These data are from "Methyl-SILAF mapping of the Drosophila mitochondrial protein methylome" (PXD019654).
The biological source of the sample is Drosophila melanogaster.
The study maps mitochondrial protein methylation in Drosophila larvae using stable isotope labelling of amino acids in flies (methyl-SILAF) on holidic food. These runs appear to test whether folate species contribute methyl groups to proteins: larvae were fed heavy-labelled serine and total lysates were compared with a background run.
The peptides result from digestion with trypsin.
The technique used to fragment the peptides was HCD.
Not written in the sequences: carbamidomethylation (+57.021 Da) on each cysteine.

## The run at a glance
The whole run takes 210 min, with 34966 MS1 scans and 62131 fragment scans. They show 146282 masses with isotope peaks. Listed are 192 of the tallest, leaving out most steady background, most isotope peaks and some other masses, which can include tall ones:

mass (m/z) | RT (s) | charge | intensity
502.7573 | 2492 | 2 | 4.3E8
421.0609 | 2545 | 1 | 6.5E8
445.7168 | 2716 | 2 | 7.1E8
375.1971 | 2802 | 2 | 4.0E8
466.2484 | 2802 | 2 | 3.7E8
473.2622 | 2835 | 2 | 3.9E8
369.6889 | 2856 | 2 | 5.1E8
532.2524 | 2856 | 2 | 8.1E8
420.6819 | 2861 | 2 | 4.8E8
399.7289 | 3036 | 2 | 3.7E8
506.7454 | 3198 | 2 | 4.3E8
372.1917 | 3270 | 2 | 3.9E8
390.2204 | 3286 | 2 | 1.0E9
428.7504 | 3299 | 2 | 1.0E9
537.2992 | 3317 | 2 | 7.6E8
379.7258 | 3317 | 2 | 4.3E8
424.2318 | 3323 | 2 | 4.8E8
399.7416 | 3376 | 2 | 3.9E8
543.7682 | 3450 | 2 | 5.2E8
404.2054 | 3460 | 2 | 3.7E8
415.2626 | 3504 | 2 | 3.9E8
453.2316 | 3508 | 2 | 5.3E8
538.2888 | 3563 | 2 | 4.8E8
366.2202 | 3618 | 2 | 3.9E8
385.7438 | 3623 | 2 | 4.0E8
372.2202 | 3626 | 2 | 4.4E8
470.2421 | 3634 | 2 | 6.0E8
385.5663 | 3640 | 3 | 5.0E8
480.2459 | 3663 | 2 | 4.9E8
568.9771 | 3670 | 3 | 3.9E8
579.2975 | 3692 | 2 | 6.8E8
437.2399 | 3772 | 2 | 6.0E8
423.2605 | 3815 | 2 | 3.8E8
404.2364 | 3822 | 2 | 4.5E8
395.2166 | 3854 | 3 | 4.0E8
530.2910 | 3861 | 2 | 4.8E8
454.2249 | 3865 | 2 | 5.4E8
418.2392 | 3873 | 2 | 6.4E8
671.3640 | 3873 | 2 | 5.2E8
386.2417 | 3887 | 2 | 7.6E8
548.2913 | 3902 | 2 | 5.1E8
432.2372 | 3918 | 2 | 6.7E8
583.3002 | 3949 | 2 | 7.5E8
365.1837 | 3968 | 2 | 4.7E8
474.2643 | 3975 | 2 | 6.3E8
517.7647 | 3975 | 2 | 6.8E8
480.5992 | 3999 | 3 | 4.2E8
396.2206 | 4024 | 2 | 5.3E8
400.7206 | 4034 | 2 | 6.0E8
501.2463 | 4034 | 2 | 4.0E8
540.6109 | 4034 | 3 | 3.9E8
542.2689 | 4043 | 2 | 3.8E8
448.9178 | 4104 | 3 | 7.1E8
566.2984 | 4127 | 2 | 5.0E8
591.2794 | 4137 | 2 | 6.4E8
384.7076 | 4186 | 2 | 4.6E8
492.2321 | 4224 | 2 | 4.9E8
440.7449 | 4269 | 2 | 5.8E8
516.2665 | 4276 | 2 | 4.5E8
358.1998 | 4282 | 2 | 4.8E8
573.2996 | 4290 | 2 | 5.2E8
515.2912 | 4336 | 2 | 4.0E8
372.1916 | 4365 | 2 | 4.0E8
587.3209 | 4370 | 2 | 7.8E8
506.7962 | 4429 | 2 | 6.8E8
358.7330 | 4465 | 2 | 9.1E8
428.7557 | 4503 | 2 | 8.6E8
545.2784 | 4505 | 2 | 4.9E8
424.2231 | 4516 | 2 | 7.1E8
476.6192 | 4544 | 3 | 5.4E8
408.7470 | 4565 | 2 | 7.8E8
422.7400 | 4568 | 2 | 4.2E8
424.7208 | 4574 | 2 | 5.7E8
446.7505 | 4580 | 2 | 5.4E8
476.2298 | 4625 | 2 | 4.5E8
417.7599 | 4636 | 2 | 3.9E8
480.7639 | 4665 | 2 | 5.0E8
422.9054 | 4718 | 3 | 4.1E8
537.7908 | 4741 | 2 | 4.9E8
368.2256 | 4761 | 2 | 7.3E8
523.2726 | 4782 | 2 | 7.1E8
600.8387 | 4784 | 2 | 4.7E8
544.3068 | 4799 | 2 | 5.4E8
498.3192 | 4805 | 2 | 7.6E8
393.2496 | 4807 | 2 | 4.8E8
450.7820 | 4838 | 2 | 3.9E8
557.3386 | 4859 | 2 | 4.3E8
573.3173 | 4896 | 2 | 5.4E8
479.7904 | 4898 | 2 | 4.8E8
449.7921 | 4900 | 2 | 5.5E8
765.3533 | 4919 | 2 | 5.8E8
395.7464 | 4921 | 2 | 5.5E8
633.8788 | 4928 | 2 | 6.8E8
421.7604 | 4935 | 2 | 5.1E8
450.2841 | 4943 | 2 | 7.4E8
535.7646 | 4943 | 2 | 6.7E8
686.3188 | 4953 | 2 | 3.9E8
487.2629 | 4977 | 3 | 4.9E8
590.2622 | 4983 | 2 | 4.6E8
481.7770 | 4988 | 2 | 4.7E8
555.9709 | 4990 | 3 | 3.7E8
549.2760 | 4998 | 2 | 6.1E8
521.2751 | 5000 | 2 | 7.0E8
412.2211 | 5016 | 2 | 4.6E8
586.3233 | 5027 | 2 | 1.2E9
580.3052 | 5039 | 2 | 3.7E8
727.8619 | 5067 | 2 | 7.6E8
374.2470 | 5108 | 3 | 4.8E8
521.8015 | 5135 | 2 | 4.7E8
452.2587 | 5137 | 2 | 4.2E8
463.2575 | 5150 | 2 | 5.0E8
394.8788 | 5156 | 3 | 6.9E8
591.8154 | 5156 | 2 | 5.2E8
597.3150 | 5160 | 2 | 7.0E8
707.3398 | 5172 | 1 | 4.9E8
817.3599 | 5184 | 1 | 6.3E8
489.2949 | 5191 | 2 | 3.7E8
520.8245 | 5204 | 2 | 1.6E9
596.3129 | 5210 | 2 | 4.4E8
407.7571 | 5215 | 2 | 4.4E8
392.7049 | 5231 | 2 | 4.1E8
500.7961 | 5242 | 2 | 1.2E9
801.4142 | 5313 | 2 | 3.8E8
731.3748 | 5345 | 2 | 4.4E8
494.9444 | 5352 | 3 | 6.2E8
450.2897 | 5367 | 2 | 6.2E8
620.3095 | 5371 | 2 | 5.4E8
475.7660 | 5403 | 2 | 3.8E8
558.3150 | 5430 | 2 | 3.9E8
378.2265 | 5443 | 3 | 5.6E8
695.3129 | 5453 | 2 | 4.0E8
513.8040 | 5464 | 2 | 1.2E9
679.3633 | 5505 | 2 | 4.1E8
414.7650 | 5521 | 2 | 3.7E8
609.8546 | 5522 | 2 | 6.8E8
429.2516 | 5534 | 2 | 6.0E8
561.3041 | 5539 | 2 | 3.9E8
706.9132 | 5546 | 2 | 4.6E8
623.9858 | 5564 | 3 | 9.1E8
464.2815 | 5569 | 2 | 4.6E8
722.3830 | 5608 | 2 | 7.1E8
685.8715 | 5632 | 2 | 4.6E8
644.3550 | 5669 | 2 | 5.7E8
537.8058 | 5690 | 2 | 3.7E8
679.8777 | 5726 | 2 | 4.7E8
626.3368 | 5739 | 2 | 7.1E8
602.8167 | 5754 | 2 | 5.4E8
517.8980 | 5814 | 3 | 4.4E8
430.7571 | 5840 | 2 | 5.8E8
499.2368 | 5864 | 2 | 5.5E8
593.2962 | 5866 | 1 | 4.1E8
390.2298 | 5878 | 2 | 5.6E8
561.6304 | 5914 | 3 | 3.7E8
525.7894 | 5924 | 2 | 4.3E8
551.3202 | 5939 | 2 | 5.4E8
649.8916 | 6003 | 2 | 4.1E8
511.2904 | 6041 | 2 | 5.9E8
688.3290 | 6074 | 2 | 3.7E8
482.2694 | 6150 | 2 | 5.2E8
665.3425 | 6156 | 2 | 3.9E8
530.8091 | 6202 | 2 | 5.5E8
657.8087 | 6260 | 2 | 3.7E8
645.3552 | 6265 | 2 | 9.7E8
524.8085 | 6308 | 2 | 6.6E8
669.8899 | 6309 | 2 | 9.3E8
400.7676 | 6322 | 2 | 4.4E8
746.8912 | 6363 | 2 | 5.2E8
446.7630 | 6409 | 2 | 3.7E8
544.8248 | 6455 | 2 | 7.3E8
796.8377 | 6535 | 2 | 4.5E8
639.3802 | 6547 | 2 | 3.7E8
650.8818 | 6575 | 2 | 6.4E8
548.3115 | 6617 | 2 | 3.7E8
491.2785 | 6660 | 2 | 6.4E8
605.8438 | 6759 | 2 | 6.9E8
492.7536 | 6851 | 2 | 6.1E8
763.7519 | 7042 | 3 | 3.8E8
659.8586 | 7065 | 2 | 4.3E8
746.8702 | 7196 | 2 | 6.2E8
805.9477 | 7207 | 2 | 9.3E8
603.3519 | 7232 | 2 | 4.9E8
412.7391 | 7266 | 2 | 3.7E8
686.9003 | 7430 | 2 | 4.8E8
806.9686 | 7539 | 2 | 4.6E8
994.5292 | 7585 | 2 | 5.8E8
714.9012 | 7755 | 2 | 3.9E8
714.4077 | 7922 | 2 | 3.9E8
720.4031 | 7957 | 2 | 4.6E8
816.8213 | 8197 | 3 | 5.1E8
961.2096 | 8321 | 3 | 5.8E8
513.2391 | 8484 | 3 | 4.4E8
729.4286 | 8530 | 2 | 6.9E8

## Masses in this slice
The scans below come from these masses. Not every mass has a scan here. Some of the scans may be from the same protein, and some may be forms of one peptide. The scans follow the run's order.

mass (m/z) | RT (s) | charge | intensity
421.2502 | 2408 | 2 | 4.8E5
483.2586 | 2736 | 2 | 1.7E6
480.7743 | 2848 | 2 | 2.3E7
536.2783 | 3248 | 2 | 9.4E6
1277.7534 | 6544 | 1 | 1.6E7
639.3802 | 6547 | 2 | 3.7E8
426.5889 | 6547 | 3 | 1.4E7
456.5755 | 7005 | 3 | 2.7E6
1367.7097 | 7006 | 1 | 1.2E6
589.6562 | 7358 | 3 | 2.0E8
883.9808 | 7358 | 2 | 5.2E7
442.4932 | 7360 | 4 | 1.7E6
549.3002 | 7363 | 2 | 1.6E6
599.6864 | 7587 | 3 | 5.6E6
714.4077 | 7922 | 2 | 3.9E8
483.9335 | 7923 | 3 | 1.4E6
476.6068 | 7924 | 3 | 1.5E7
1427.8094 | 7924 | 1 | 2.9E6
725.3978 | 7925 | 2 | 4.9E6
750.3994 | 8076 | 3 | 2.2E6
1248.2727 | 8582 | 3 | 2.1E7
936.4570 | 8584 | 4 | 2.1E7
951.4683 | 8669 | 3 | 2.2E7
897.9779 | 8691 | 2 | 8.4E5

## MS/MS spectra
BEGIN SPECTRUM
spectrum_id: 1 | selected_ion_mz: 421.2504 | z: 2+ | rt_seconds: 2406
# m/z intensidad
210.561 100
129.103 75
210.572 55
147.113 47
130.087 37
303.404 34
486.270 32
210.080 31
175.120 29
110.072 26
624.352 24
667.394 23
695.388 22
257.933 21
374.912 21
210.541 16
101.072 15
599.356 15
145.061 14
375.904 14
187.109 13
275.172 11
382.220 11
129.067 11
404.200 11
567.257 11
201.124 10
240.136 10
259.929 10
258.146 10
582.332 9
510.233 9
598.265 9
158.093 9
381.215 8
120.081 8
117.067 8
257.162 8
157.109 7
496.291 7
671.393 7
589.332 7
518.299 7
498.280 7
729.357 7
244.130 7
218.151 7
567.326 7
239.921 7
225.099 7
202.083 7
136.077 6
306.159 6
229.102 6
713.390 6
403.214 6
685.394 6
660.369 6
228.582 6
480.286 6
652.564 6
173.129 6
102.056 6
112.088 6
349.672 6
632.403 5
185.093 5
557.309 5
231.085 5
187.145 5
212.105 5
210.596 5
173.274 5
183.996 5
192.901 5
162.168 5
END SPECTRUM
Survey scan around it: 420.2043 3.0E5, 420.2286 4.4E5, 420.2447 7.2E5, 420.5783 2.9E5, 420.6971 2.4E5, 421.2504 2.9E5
Proposed peptide: RPELAGAK
P(correct): 0.98
Protein: LD07532p (wal, Q7KLW5)
Peak assignments:
147.113,y_1+
218.151,y_2+
275.172,y_3+
685.394,y_7+
496.291,b_4+
567.326,b_5+
624.352,b_6+
695.388,b_7+
129.103,y_1-H2O+
130.087,y_1-NH3+
201.124,y_2-NH3+
257.162,y_3-H2O+
258.146,y_3-NH3+
240.136,b_4-NH3++
667.394,a_7+
102.056,imm E
112.088,imm R-NH3

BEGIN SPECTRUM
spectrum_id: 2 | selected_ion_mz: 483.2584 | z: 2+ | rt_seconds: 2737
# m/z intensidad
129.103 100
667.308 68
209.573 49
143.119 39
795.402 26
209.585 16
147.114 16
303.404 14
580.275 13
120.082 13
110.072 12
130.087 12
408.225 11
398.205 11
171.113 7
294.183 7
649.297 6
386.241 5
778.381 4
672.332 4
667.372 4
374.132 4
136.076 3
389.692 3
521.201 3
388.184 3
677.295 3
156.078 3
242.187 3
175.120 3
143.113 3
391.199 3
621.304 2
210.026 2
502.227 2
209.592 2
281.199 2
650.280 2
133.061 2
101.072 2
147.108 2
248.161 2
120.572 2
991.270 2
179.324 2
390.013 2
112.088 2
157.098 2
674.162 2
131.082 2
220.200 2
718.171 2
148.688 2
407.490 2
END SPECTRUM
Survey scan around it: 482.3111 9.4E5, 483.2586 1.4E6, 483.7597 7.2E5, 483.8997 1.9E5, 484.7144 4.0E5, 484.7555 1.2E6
Proposed peptide: GLKSGDNFK
P(correct): 0.99
Protein: LD07532p (wal, Q7KLW5)
Peak assignments:
147.114,y_1+
294.183,y_2+
408.225,y_3+
580.275,y_5+
667.308,y_6+
795.402,y_7+
398.205,y_7++
171.113,b_2+
386.241,b_4+
672.332,b_7+
129.103,y_1-H2O+
130.087,y_1-NH3+
391.199,y_3-NH3+
649.297,y_6-H2O+
650.280,y_6-NH3+
778.381,y_7-NH3+
389.692,y_7-NH3++
281.199,b_3-H2O+
143.119,a_2+
242.187,int LK
374.132,int SGDN
388.184,int KSGD
120.082,imm F

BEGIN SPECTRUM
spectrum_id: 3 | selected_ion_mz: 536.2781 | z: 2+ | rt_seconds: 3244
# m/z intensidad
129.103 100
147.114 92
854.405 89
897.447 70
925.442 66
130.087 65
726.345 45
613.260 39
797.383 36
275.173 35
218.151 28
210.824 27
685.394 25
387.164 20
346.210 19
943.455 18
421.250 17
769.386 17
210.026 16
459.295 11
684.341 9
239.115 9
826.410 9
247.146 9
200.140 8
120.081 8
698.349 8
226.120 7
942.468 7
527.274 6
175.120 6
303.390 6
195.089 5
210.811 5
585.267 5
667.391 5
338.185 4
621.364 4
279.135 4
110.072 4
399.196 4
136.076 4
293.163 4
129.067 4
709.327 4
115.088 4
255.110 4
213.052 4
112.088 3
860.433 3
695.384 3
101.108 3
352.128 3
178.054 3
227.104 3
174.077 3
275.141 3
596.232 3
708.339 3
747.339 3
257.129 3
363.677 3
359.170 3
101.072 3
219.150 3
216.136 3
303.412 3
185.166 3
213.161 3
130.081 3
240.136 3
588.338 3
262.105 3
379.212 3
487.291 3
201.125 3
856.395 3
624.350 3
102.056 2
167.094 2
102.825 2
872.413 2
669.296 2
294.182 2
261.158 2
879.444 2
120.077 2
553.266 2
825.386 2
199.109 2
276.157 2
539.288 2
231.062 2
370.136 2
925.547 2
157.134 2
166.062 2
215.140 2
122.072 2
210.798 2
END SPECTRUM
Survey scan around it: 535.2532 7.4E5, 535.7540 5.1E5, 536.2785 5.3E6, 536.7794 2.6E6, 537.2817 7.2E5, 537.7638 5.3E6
Against scan 1, this peptide measures about 230.06 Da heavier. Recurring here: that scan's y_1+, y_2+, y_3+ and y_7+. Shifted by that mass: that scan's b_4+ to 726.345 (b_6+ here), b_5+ to 797.383 (b_7+ here), b_6+ to 854.405 (b_8+ here), b_7+ to 925.442 (b_9+ here).
Proposed peptide: (+27.99)-SDRPELAGAK
P(correct): 0.85
Alternative assignments: none of these (0.15)
Protein: LD07532p (wal, Q7KLW5)
Peak assignments:
147.114,y_1+
218.151,y_2+
275.173,y_3+
346.210,y_4+
459.295,y_5+
588.338,y_6+
685.394,y_7+
421.250,y_8++
231.062,b_2+
387.164,b_3+
613.260,b_5+
726.345,b_6+
363.677,b_6++
797.383,b_7+
399.196,b_7++
854.405,b_8+
925.442,b_9+
129.103,y_1-H2O+
130.087,y_1-NH3+
200.140,y_2-H2O+
201.125,y_2-NH3+
213.052,b_2-H2O+
370.136,b_3-NH3+
596.232,b_5-NH3+
708.339,b_6-H2O+
359.170,a_3+
585.267,a_5+
698.349,a_6+
769.386,a_7+
826.410,a_8+
897.447,a_9+
527.274,p-H2O++
101.072,int AG-CO
129.067,int AG
199.109,int PE-CO
227.104,int PE
539.288,int PELAGA
101.108,imm K
102.056,imm E
112.088,imm R-NH3

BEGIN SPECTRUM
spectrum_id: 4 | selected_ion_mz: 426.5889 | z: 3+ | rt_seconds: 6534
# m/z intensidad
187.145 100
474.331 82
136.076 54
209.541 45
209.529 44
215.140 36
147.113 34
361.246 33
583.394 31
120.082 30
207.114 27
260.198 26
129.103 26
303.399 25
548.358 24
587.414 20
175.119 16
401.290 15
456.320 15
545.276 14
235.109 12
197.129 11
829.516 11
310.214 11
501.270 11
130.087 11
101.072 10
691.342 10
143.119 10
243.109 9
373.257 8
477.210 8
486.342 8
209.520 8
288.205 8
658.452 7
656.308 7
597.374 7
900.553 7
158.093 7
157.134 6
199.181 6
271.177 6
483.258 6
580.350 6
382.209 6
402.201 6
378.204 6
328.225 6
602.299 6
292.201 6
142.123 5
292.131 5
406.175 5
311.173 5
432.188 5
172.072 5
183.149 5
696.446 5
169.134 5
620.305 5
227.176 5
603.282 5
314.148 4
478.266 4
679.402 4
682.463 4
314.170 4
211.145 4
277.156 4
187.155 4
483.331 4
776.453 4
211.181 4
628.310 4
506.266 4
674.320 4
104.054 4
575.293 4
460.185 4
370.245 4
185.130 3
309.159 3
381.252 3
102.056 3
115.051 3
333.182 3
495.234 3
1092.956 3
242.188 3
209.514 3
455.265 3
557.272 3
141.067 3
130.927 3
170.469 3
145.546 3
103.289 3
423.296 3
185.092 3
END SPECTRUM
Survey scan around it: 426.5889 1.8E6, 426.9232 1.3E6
Proposed peptide: TIYAGNAILTLK
P(correct): 0.99
Protein: LD07532p (wal, Q7KLW5)
Peak assignments:
147.113,y_1+
260.198,y_2+
361.246,y_3+
474.331,y_4+
587.414,y_5+
658.452,y_6+
829.516,y_8+
900.553,y_9+
215.140,b_2+
378.204,b_3+
506.266,b_5+
620.305,b_6+
691.342,b_7+
129.103,y_1-H2O+
130.087,y_1-NH3+
242.188,y_2-H2O+
456.320,y_4-H2O+
197.129,b_2-H2O+
602.299,b_6-H2O+
603.282,b_6-NH3+
674.320,b_7-NH3+
187.145,a_2+
478.266,a_5+
157.134,int AI-CO
172.072,int GN
185.130,int AI
199.181,int IL-CO
207.114,int YA-CO
227.176,int IL
235.109,int YA
243.109,int AGN
277.156,int IY
292.131,int YAG
310.214,int ILT-H2O
314.148,int AGNA
328.225,int ILT
406.175,int YAGN
136.076,imm Y

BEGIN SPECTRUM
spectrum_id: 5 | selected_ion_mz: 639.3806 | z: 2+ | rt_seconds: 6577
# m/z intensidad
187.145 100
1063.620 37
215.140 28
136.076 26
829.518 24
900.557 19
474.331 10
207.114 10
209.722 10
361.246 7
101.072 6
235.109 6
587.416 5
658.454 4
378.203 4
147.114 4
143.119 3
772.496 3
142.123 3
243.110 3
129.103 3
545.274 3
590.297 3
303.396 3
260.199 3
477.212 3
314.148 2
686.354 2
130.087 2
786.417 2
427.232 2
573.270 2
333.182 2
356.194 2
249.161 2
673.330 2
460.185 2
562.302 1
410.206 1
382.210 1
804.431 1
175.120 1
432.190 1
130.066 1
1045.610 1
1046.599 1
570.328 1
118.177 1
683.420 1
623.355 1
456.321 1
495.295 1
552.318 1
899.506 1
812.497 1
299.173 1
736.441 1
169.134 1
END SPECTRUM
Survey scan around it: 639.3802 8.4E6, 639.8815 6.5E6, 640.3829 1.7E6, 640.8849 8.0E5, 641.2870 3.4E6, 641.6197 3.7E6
The same neutral mass as scan 4, in a different charge state. Shared peaks include scan 4's y_1+, y_2+, y_3+, y_4+, y_5+, y_6+, y_8+ and y_9+.
Proposed peptide: TIYAGNAILTLK
P(correct): 0.99
Protein: LD07532p (wal, Q7KLW5)
Peak assignments:
147.114,y_1+
260.199,y_2+
361.246,y_3+
474.331,y_4+
587.416,y_5+
658.454,y_6+
772.496,y_7+
829.518,y_8+
900.557,y_9+
1063.620,y_10+
215.140,b_2+
378.203,b_3+
804.431,b_8+
129.103,y_1-H2O+
130.087,y_1-NH3+
456.321,y_4-H2O+
812.497,y_8-NH3+
1045.610,y_10-H2O+
1046.599,y_10-NH3+
673.330,b_7-H2O+
786.417,b_8-H2O+
899.506,b_9-H2O+
187.145,a_2+
207.114,int YA-CO
235.109,int YA
243.110,int AGN
299.173,int NAI
314.148,int AGNA
356.194,int GNAI
136.076,imm Y

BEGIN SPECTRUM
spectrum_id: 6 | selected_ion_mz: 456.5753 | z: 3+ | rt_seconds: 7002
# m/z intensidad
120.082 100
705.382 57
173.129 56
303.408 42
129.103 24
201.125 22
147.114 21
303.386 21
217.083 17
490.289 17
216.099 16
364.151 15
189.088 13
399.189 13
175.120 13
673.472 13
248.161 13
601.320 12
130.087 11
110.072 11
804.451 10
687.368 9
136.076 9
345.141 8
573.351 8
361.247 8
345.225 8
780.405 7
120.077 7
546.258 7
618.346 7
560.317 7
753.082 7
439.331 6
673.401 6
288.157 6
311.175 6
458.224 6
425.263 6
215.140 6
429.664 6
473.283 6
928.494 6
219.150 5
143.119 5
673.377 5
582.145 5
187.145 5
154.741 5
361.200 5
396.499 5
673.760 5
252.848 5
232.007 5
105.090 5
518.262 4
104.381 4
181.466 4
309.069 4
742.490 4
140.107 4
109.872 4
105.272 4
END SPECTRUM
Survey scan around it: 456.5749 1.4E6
Proposed peptide: SLSEFVSQELTK
P(correct): 0.99
Protein: LD07532p (wal, Q7KLW5)
Peak assignments:
147.114,y_1+
248.161,y_2+
361.247,y_3+
490.289,y_4+
618.346,y_5+
705.382,y_6+
804.451,y_7+
201.125,b_2+
288.157,b_3+
129.103,y_1-H2O+
130.087,y_1-NH3+
601.320,y_5-NH3+
687.368,y_6-H2O+
399.189,b_4-H2O+
546.258,b_5-H2O+
173.129,a_2+
187.145,int LT-CO
189.088,int SE-CO
215.140,int LT
216.099,int SQ
217.083,int SE
345.141,int SQE
364.151,int SEF
458.224,int SQEL
120.082,imm F

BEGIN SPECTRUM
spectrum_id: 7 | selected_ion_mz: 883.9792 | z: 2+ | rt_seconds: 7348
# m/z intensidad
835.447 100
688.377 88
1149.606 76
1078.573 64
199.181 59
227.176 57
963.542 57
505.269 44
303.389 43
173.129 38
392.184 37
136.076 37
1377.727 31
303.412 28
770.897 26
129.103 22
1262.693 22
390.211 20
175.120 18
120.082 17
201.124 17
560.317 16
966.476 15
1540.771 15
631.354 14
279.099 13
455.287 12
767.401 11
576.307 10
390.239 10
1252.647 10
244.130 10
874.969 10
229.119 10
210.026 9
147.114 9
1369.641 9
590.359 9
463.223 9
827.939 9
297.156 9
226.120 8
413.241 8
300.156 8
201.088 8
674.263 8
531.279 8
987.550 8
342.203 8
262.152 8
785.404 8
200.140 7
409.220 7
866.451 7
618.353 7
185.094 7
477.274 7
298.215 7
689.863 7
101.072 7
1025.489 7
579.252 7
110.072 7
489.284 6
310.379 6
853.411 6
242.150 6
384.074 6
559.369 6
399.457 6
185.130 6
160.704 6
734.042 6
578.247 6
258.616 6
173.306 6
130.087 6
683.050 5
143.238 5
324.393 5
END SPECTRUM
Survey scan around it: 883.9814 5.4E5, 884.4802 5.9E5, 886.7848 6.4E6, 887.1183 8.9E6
Proposed peptide: LLYDLADKFGAAVGASR
P(correct): 0.99
Protein: LD07532p (wal, Q7KLW5)
Peak assignments:
175.120,y_1+
262.152,y_2+
390.211,y_4+
489.284,y_5+
560.317,y_6+
631.354,y_7+
688.377,y_8+
835.447,y_9+
963.542,y_10+
1078.573,y_11+
1149.606,y_12+
1262.693,y_13+
1540.771,y_15+
770.897,y_15++
227.176,b_2+
390.239,b_3+
505.269,b_4+
618.353,b_5+
409.220,y_9-H2O++
199.181,a_2+
477.274,a_4+
590.359,a_5+
874.969,p-H2O++
185.130,int LA
201.124,int DL-CO
229.119,int DL
242.150,int AAV
244.130,int DK
279.099,int YD
300.156,int DLA
392.184,int LYD
463.223,int YDLA
120.082,imm F
136.076,imm Y

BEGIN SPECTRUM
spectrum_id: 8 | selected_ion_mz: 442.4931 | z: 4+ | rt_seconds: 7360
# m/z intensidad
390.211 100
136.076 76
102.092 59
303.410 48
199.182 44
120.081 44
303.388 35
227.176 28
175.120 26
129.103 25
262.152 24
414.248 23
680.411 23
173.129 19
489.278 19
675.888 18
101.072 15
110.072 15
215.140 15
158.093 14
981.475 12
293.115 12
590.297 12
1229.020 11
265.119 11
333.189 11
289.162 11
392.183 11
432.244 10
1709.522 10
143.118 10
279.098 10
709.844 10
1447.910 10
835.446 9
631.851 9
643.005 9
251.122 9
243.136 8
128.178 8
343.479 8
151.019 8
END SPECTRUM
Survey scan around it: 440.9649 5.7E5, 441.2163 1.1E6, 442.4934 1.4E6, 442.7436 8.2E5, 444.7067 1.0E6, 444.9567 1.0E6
The same neutral mass as scan 7, in a different charge state and at about the same time. The peaks in common include that scan's b_2+, y_1+, y_2+, y_4+, y_5+ and y_9+.
Proposed peptide: LLYDLADKFGAAVGASR
P(correct): 0.99
Protein: LD07532p (wal, Q7KLW5)
Peak assignments:
175.120,y_1+
262.152,y_2+
333.189,y_3+
390.211,y_4+
489.278,y_5+
835.446,y_9+
631.851,y_13++
227.176,b_2+
158.093,y_1-NH3+
199.182,a_2+
279.098,int YD
392.183,int LYD
120.081,imm F
136.076,imm Y

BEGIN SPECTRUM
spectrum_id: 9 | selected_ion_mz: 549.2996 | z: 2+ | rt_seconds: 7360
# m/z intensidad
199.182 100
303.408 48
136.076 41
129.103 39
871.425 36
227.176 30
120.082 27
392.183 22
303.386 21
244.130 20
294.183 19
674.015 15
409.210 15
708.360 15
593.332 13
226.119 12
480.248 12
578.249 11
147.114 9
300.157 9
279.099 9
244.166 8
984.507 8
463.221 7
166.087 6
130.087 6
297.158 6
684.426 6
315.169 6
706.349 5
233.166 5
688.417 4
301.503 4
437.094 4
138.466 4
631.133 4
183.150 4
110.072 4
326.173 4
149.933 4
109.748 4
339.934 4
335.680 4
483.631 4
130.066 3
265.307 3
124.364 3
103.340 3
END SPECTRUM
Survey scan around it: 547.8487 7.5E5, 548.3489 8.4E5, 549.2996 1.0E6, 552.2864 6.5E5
Relative to scan 7, the neutral mass is about 669.36 Da lighter. The peaks in common include scan 7's b_2+. Moved by the same mass: scan 7's y_9+ to 166.087 (y_1+ here), y_10+ to 294.183 (y_2+ here), y_11+ to 409.210 (y_3+ here), y_12+ to 480.248 (y_4+ here), y_13+ to 593.332 (y_5+ here).
Proposed peptide: LLYDLADKF
P(correct): 0.99
Protein: LD07532p (wal, Q7KLW5)
Peak assignments:
166.087,y_1+
294.183,y_2+
409.210,y_3+
480.248,y_4+
593.332,y_5+
708.360,y_6+
871.425,y_7+
984.507,y_8+
227.176,b_2+
392.183,y_3-NH3+
463.221,y_4-NH3+
199.182,a_2+
244.130,int DK
279.099,int YD
300.157,int DLA
315.169,int ADK
120.082,imm F
136.076,imm Y

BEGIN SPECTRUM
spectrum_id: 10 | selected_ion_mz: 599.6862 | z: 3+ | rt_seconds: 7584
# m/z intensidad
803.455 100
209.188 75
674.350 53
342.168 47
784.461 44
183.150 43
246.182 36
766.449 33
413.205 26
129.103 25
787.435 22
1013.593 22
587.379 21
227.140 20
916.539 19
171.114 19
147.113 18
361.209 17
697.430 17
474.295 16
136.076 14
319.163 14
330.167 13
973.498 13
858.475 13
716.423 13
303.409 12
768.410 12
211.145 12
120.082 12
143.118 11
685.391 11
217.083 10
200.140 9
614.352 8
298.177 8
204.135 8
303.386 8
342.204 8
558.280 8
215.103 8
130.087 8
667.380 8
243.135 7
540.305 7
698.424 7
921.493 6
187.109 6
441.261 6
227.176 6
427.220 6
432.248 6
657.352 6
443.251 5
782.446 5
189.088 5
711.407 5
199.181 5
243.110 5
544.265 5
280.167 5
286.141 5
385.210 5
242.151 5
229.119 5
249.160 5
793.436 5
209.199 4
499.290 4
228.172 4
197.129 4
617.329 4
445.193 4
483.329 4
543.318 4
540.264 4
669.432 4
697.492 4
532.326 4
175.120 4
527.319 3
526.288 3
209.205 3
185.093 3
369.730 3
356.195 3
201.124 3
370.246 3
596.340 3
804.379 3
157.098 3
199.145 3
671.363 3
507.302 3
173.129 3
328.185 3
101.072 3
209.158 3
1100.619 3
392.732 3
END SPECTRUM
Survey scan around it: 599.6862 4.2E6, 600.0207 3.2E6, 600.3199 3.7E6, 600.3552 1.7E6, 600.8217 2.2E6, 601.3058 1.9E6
Proposed peptide: VAAKLDVSPISEIIDVK
P(correct): 0.99
Protein: LD07532p (wal, Q7KLW5)
Peak assignments:
147.113,y_1+
246.182,y_2+
361.209,y_3+
474.295,y_4+
587.379,y_5+
716.423,y_6+
803.455,y_7+
916.539,y_8+
1013.593,y_9+
507.302,y_9++
1100.619,y_10+
171.114,b_2+
242.151,b_3+
370.246,b_4+
483.329,b_5+
697.430,b_7+
784.461,b_8+
392.732,b_8++
441.261,b_9++
129.103,y_1-H2O+
130.087,y_1-NH3+
228.172,y_2-H2O+
766.449,b_8-H2O+
143.118,a_2+
669.432,a_7+
280.167,int SPI-H2O
298.177,int SPI
328.185,int LDV
330.167,int ISE
342.204,int IID
385.210,int SPIS
427.220,int PISE
443.251,int ISEI
540.305,int PISEI

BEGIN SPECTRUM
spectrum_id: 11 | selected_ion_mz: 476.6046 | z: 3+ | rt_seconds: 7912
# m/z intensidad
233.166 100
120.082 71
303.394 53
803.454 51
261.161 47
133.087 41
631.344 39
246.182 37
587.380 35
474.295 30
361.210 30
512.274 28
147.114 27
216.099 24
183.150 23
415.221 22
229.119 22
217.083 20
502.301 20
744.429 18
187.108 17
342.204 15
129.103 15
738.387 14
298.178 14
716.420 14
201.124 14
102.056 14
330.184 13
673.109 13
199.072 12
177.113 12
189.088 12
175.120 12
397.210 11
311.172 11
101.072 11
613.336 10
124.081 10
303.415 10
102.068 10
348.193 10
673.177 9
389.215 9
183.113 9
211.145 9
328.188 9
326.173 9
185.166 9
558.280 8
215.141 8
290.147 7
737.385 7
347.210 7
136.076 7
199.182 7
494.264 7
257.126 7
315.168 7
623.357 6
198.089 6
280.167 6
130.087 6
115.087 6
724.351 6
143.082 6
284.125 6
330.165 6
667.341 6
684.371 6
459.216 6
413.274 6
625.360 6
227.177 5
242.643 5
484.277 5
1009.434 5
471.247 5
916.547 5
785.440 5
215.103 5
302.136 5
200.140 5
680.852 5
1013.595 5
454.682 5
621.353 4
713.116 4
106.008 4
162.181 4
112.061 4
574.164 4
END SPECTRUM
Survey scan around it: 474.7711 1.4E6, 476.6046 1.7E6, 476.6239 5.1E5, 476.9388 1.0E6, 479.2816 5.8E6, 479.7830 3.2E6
Relative to scan 10, this peptide measures about 369.24 Da lighter. Recurring here: scan 10's y_2+, y_3+, y_4+, y_5+, y_6+, y_7+, y_8+ and y_9+. Shifted by that mass: that scan's b_7+ to 328.188 (b_3+ here), b_8+ to 415.221 (b_4+ here).
Proposed peptide: LDVSPISEIIDVK
P(correct): 0.90
Protein: LD07532p (wal, Q7KLW5)
Peak assignments:
147.114,y_1+
246.182,y_2+
361.210,y_3+
474.295,y_4+
587.380,y_5+
716.420,y_6+
803.454,y_7+
916.547,y_8+
1013.595,y_9+
229.119,b_2+
328.188,b_3+
415.221,b_4+
512.274,b_5+
625.360,b_6+
129.103,y_1-H2O+
130.087,y_1-NH3+
785.440,y_7-H2O+
397.210,b_4-H2O+
494.264,b_5-H2O+
201.124,a_2+
484.277,a_5+
280.167,int SPI-H2O
284.125,int DVS-H2O
298.178,int SPI
302.136,int DVS
330.165,int ISE
342.204,int IID
471.247,int EIID
102.056,imm E

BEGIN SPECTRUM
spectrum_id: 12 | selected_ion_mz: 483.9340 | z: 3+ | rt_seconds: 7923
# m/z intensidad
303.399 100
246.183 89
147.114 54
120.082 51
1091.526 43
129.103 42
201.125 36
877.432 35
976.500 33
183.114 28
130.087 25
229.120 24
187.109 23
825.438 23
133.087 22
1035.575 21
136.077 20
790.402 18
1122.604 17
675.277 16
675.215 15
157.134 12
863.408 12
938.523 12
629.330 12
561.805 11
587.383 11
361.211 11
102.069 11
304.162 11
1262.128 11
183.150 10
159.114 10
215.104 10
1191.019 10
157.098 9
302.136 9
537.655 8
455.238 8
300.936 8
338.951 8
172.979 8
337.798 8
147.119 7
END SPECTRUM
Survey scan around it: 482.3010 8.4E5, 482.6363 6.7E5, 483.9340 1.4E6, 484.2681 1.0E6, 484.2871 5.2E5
Against scan 11, this peptide measures about 21.99 Da heavier. The peaks in common include scan 11's b_2+, y_1+, y_2+, y_3+ and y_5+. Shifted by that mass: scan 11's y_7+ to 825.438, y_8+ to 938.523, y_9+ to 1035.575.
Proposed peptide: LDVSPISEIIDVK + a sodium ion in place of a proton (+21.982 Da) (site open)
P(correct): 0.90
Protein: LD07532p (wal, Q7KLW5)
Peak assignments:
147.114,y_1+
246.183,y_2+
361.211,y_3+
587.383,y_5+
825.438,y_7+
938.523,y_8+
1035.575,y_9+
1122.604,y_10+
561.805,y_10++
229.120,b_2+
863.408,b_8+
976.500,b_9+
129.103,y_1-H2O+
130.087,y_1-NH3+
201.125,a_2+
302.136,int DVS

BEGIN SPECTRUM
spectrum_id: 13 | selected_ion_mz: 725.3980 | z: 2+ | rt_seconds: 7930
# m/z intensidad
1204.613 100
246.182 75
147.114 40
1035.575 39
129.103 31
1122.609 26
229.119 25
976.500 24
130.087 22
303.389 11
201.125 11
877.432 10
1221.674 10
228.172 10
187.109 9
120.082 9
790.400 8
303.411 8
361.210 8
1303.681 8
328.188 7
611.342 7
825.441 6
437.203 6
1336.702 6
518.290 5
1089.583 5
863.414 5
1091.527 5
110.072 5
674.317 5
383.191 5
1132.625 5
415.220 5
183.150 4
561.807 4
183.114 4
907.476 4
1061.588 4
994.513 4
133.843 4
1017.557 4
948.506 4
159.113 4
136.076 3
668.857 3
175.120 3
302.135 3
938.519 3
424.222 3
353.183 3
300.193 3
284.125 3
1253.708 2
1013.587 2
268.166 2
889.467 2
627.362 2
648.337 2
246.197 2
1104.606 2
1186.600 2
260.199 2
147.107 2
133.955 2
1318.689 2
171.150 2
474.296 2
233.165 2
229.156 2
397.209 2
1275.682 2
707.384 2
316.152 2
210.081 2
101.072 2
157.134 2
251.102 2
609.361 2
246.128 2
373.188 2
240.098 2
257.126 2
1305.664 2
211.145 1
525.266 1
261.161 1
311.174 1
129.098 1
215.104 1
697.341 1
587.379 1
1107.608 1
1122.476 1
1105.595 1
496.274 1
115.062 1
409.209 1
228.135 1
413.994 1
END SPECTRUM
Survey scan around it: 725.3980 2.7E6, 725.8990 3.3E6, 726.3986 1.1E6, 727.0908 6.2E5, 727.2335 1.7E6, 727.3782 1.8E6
The same neutral mass as scan 12, at another charge and at about the same time. Shared peaks include that scan's y_2+, y_3+, y_5+, y_7+, y_8+, y_9+, y_10+ and y_10++.
Proposed peptide: LDVSPISEIIDVK and a sodium ion in place of a proton (+21.982 Da), position not fixed by the fragments
P(correct): 0.90
Protein: LD07532p (wal, Q7KLW5)
Peak assignments:
147.114,y_1+
246.182,y_2+
361.210,y_3+
474.296,y_4+
587.379,y_5+
825.441,y_7+
938.519,y_8+
1035.575,y_9+
518.290,y_9++
1122.609,y_10+
561.807,y_10++
1221.674,y_11+
611.342,y_11++
1336.702,y_12+
668.857,y_12++
229.119,b_2+
328.188,b_3+
415.220,b_4+
863.414,b_8+
976.500,b_9+
1089.583,b_10+
1204.613,b_11+
1303.681,b_12+
129.103,y_1-H2O+
130.087,y_1-NH3+
228.172,y_2-H2O+
229.156,y_2-NH3+
1017.557,y_9-H2O+
1104.606,y_10-H2O+
1318.689,y_12-H2O+
397.209,b_4-H2O+
1186.600,b_11-H2O+
201.125,a_2+
300.193,a_3+
948.506,a_9+
1061.588,a_10+
1275.682,a_12+
159.113,int VS-CO
183.150,int PI-CO
187.109,int VS
211.145,int PI
215.104,int DV
284.125,int DVS-H2O
302.135,int DVS

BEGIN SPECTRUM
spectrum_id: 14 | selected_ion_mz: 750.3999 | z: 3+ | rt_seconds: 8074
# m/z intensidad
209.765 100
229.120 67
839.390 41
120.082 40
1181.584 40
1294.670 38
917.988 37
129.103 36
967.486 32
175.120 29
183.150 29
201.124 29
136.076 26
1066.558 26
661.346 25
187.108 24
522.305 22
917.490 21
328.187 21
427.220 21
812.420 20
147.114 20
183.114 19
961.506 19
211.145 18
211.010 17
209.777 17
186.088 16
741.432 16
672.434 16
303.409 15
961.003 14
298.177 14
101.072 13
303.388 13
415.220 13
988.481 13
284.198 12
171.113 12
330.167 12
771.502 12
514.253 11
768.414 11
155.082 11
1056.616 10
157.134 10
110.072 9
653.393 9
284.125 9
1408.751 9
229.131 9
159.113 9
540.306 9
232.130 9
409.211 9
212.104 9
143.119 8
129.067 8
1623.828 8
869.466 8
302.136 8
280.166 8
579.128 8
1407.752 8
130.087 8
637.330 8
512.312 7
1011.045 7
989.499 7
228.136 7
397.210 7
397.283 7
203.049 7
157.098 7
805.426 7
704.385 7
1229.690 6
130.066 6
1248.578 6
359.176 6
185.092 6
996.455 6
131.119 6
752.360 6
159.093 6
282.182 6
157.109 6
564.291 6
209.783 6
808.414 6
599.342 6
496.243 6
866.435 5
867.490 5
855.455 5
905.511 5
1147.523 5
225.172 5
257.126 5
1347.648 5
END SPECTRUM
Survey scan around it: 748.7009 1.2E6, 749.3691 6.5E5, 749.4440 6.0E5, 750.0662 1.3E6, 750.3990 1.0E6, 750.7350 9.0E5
Proposed peptide: LDVSPISEIIDVKSDDTFVR as its M+1 isotope
P(correct): 0.99
Protein: LD07532p (wal, Q7KLW5)
Peak assignments:
175.120,y_1+
522.305,y_4+
637.330,y_5+
752.360,y_6+
839.390,y_7+
967.486,y_8+
1066.558,y_9+
1181.584,y_10+
1294.670,y_11+
1407.752,y_12+
704.385,y_12++
1623.828,y_14+
812.420,y_14++
917.490,y_16++
961.003,y_17++
229.120,b_2+
328.187,b_3+
415.220,b_4+
157.109,y_1-H2O+
397.210,b_4-H2O+
201.124,a_2+
280.166,int SPI-H2O
284.125,int DVS-H2O
298.177,int SPI
302.136,int DVS
330.167,int ISE
427.220,int PISE
540.306,int PISEI
653.393,int PISEII
120.082,imm F
917.988,y_16++ iso1
961.506,y_17++ iso1
1408.751,y_12+ iso1

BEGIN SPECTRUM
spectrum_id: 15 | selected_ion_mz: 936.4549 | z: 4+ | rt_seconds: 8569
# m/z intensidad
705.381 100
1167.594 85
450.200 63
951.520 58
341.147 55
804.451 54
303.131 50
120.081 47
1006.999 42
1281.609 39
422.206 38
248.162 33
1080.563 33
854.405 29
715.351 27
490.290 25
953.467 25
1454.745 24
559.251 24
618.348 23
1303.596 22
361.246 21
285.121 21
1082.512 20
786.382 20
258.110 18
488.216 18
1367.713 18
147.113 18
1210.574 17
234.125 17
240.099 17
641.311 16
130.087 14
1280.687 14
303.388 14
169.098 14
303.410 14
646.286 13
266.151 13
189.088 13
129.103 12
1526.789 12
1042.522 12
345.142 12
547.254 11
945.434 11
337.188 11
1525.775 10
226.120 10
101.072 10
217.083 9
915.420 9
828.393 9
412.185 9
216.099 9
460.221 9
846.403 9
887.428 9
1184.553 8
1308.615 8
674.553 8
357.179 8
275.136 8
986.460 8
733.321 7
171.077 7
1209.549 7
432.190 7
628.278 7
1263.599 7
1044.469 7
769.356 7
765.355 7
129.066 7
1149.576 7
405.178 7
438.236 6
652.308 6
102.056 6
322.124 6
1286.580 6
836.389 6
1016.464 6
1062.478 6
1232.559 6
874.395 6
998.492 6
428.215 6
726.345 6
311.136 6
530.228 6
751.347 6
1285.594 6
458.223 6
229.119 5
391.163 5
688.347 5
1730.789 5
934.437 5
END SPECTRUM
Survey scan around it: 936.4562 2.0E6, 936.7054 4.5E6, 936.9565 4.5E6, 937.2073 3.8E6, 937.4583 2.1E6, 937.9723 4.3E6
Compared with scan 6, this peptide measures about 2375.09 Da heavier. The peaks in common include scan 6's y_1+, y_2+, y_3+, y_4+, y_5+, y_6+ and y_7+.
Proposed peptide: STNFPPAATSGGSGAVEQAPAGDFASSLSEFVSQELTK
P(correct): 0.99
Protein: LD07532p (wal, Q7KLW5)
Peak assignments:
147.113,y_1+
248.162,y_2+
361.246,y_3+
490.290,y_4+
618.348,y_5+
705.381,y_6+
804.451,y_7+
951.520,y_8+
1080.563,y_9+
1167.594,y_10+
1280.687,y_11+
1367.713,y_12+
1454.745,y_13+
1525.775,y_14+
1006.999,y_19++
1042.522,y_20++
189.088,b_2+
303.131,b_3+
450.200,b_4+
547.254,b_5+
715.351,b_7+
786.382,b_8+
887.428,b_9+
1232.559,b_14+
1303.596,b_15+
129.103,y_1-H2O+
130.087,y_1-NH3+
1149.576,y_10-H2O+
998.492,y_19-NH3++
171.077,b_2-H2O+
285.121,b_3-H2O+
432.190,b_4-H2O+
530.228,b_5-NH3+
769.356,b_8-NH3+
1285.594,b_15-H2O+
1286.580,b_15-NH3+
275.136,a_3+
422.206,a_4+
129.066,int GA
169.098,int PA
216.099,int TN
217.083,int SE
226.120,int PAG
229.119,int VE
240.099,int EQ-H2O
258.110,int EQ
266.151,int PPA
337.188,int PPAA
341.147,int PAGD
345.142,int SQE
357.179,int VEQ
391.163,int AGDF
428.215,int AVEQ
438.236,int PPAAT
460.221,int TNFP
488.216,int PAGDF
559.251,int PAGDFA
101.072,imm Q
102.056,imm E
120.081,imm F
1526.789,y_14+ iso1

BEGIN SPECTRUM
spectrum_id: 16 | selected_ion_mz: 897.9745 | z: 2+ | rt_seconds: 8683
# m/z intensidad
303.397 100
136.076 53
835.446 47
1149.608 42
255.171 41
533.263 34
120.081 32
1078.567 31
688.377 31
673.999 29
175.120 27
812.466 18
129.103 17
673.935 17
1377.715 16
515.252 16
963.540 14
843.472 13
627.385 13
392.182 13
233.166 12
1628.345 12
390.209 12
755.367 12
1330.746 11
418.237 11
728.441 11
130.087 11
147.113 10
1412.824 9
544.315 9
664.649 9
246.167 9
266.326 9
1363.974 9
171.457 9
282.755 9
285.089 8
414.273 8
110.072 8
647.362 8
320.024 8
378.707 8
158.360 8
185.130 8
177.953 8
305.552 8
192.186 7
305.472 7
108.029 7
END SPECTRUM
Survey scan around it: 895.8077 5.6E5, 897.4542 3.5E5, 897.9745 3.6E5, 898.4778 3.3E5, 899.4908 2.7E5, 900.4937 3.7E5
Compared with scan 7, the neutral mass is about 27.99 Da heavier. Shared peaks include scan 7's y_1+, y_4+, y_8+, y_9+, y_10+, y_11+ and y_12+. Shifted by that mass: scan 7's b_2+ to 255.171, b_3+ to 418.237, b_4+ to 533.263.
Proposed peptide: (+27.99)-LLYDLADKFGAAVGASR
P(correct): 0.75
Alternative assignments: none of these (0.25)
Protein: LD07532p (wal, Q7KLW5), if the peptide is right
Peak assignments:
175.120,y_1+
390.209,y_4+
688.377,y_8+
835.446,y_9+
963.540,y_10+
1078.567,y_11+
1149.608,y_12+
1377.715,y_14+
255.171,b_2+
418.237,b_3+
533.263,b_4+
515.252,b_4-H2O+
185.130,int LA
392.182,int LYD
120.081,imm F
136.076,imm Y

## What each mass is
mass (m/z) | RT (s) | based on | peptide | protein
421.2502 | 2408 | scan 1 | RPELAGAK | wal
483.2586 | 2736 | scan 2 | GLKSGDNFK | wal
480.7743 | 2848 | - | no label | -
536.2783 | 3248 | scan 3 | (+27.99)-SDRPELAGAK | wal
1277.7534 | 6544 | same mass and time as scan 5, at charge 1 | TIYAGNAILTLK | wal
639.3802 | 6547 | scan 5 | TIYAGNAILTLK | wal
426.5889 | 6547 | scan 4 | TIYAGNAILTLK | wal
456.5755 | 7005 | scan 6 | SLSEFVSQELTK | wal
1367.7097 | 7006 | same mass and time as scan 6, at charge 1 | SLSEFVSQELTK | wal
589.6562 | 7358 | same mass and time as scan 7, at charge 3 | LLYDLADKFGAAVGASR | wal
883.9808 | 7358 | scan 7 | LLYDLADKFGAAVGASR | wal
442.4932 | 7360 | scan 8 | LLYDLADKFGAAVGASR | wal
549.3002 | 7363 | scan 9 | LLYDLADKF | wal
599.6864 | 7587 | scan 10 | VAAKLDVSPISEIIDVK | wal
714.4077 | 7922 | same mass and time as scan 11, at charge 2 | LDVSPISEIIDVK | wal
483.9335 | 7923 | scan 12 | LDVSPISEIIDVK with a sodium ion in place of a proton (+21.982 Da) (unlocalised) | wal
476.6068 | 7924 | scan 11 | LDVSPISEIIDVK | wal
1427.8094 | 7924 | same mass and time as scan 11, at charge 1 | LDVSPISEIIDVK | wal
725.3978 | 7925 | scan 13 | LDVSPISEIIDVK + a sodium ion in place of a proton (+21.982 Da) (site open) | wal
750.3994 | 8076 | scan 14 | LDVSPISEIIDVKSDDTFVR as its M+1 isotope | wal
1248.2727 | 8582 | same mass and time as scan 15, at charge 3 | STNFPPAATSGGSGAVEQAPAGDFASSLSEFVSQELTK | wal
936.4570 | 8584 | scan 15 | STNFPPAATSGGSGAVEQAPAGDFASSLSEFVSQELTK | wal
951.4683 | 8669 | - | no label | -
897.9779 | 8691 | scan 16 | (+27.99)-LLYDLADKFGAAVGASR (uncertain) | wal, if the peptide is right

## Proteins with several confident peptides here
- Scans 1, 2, 3, 4, 5, 6, 7, 8, 9, 10, 11, 12, 13, 14 and 15: 11 peptides of LD07532p (wal, Q7KLW5). These scans cover residues 132-167, 179-226 and 234-259 of its 340 residues. Scan 16 may belong here too.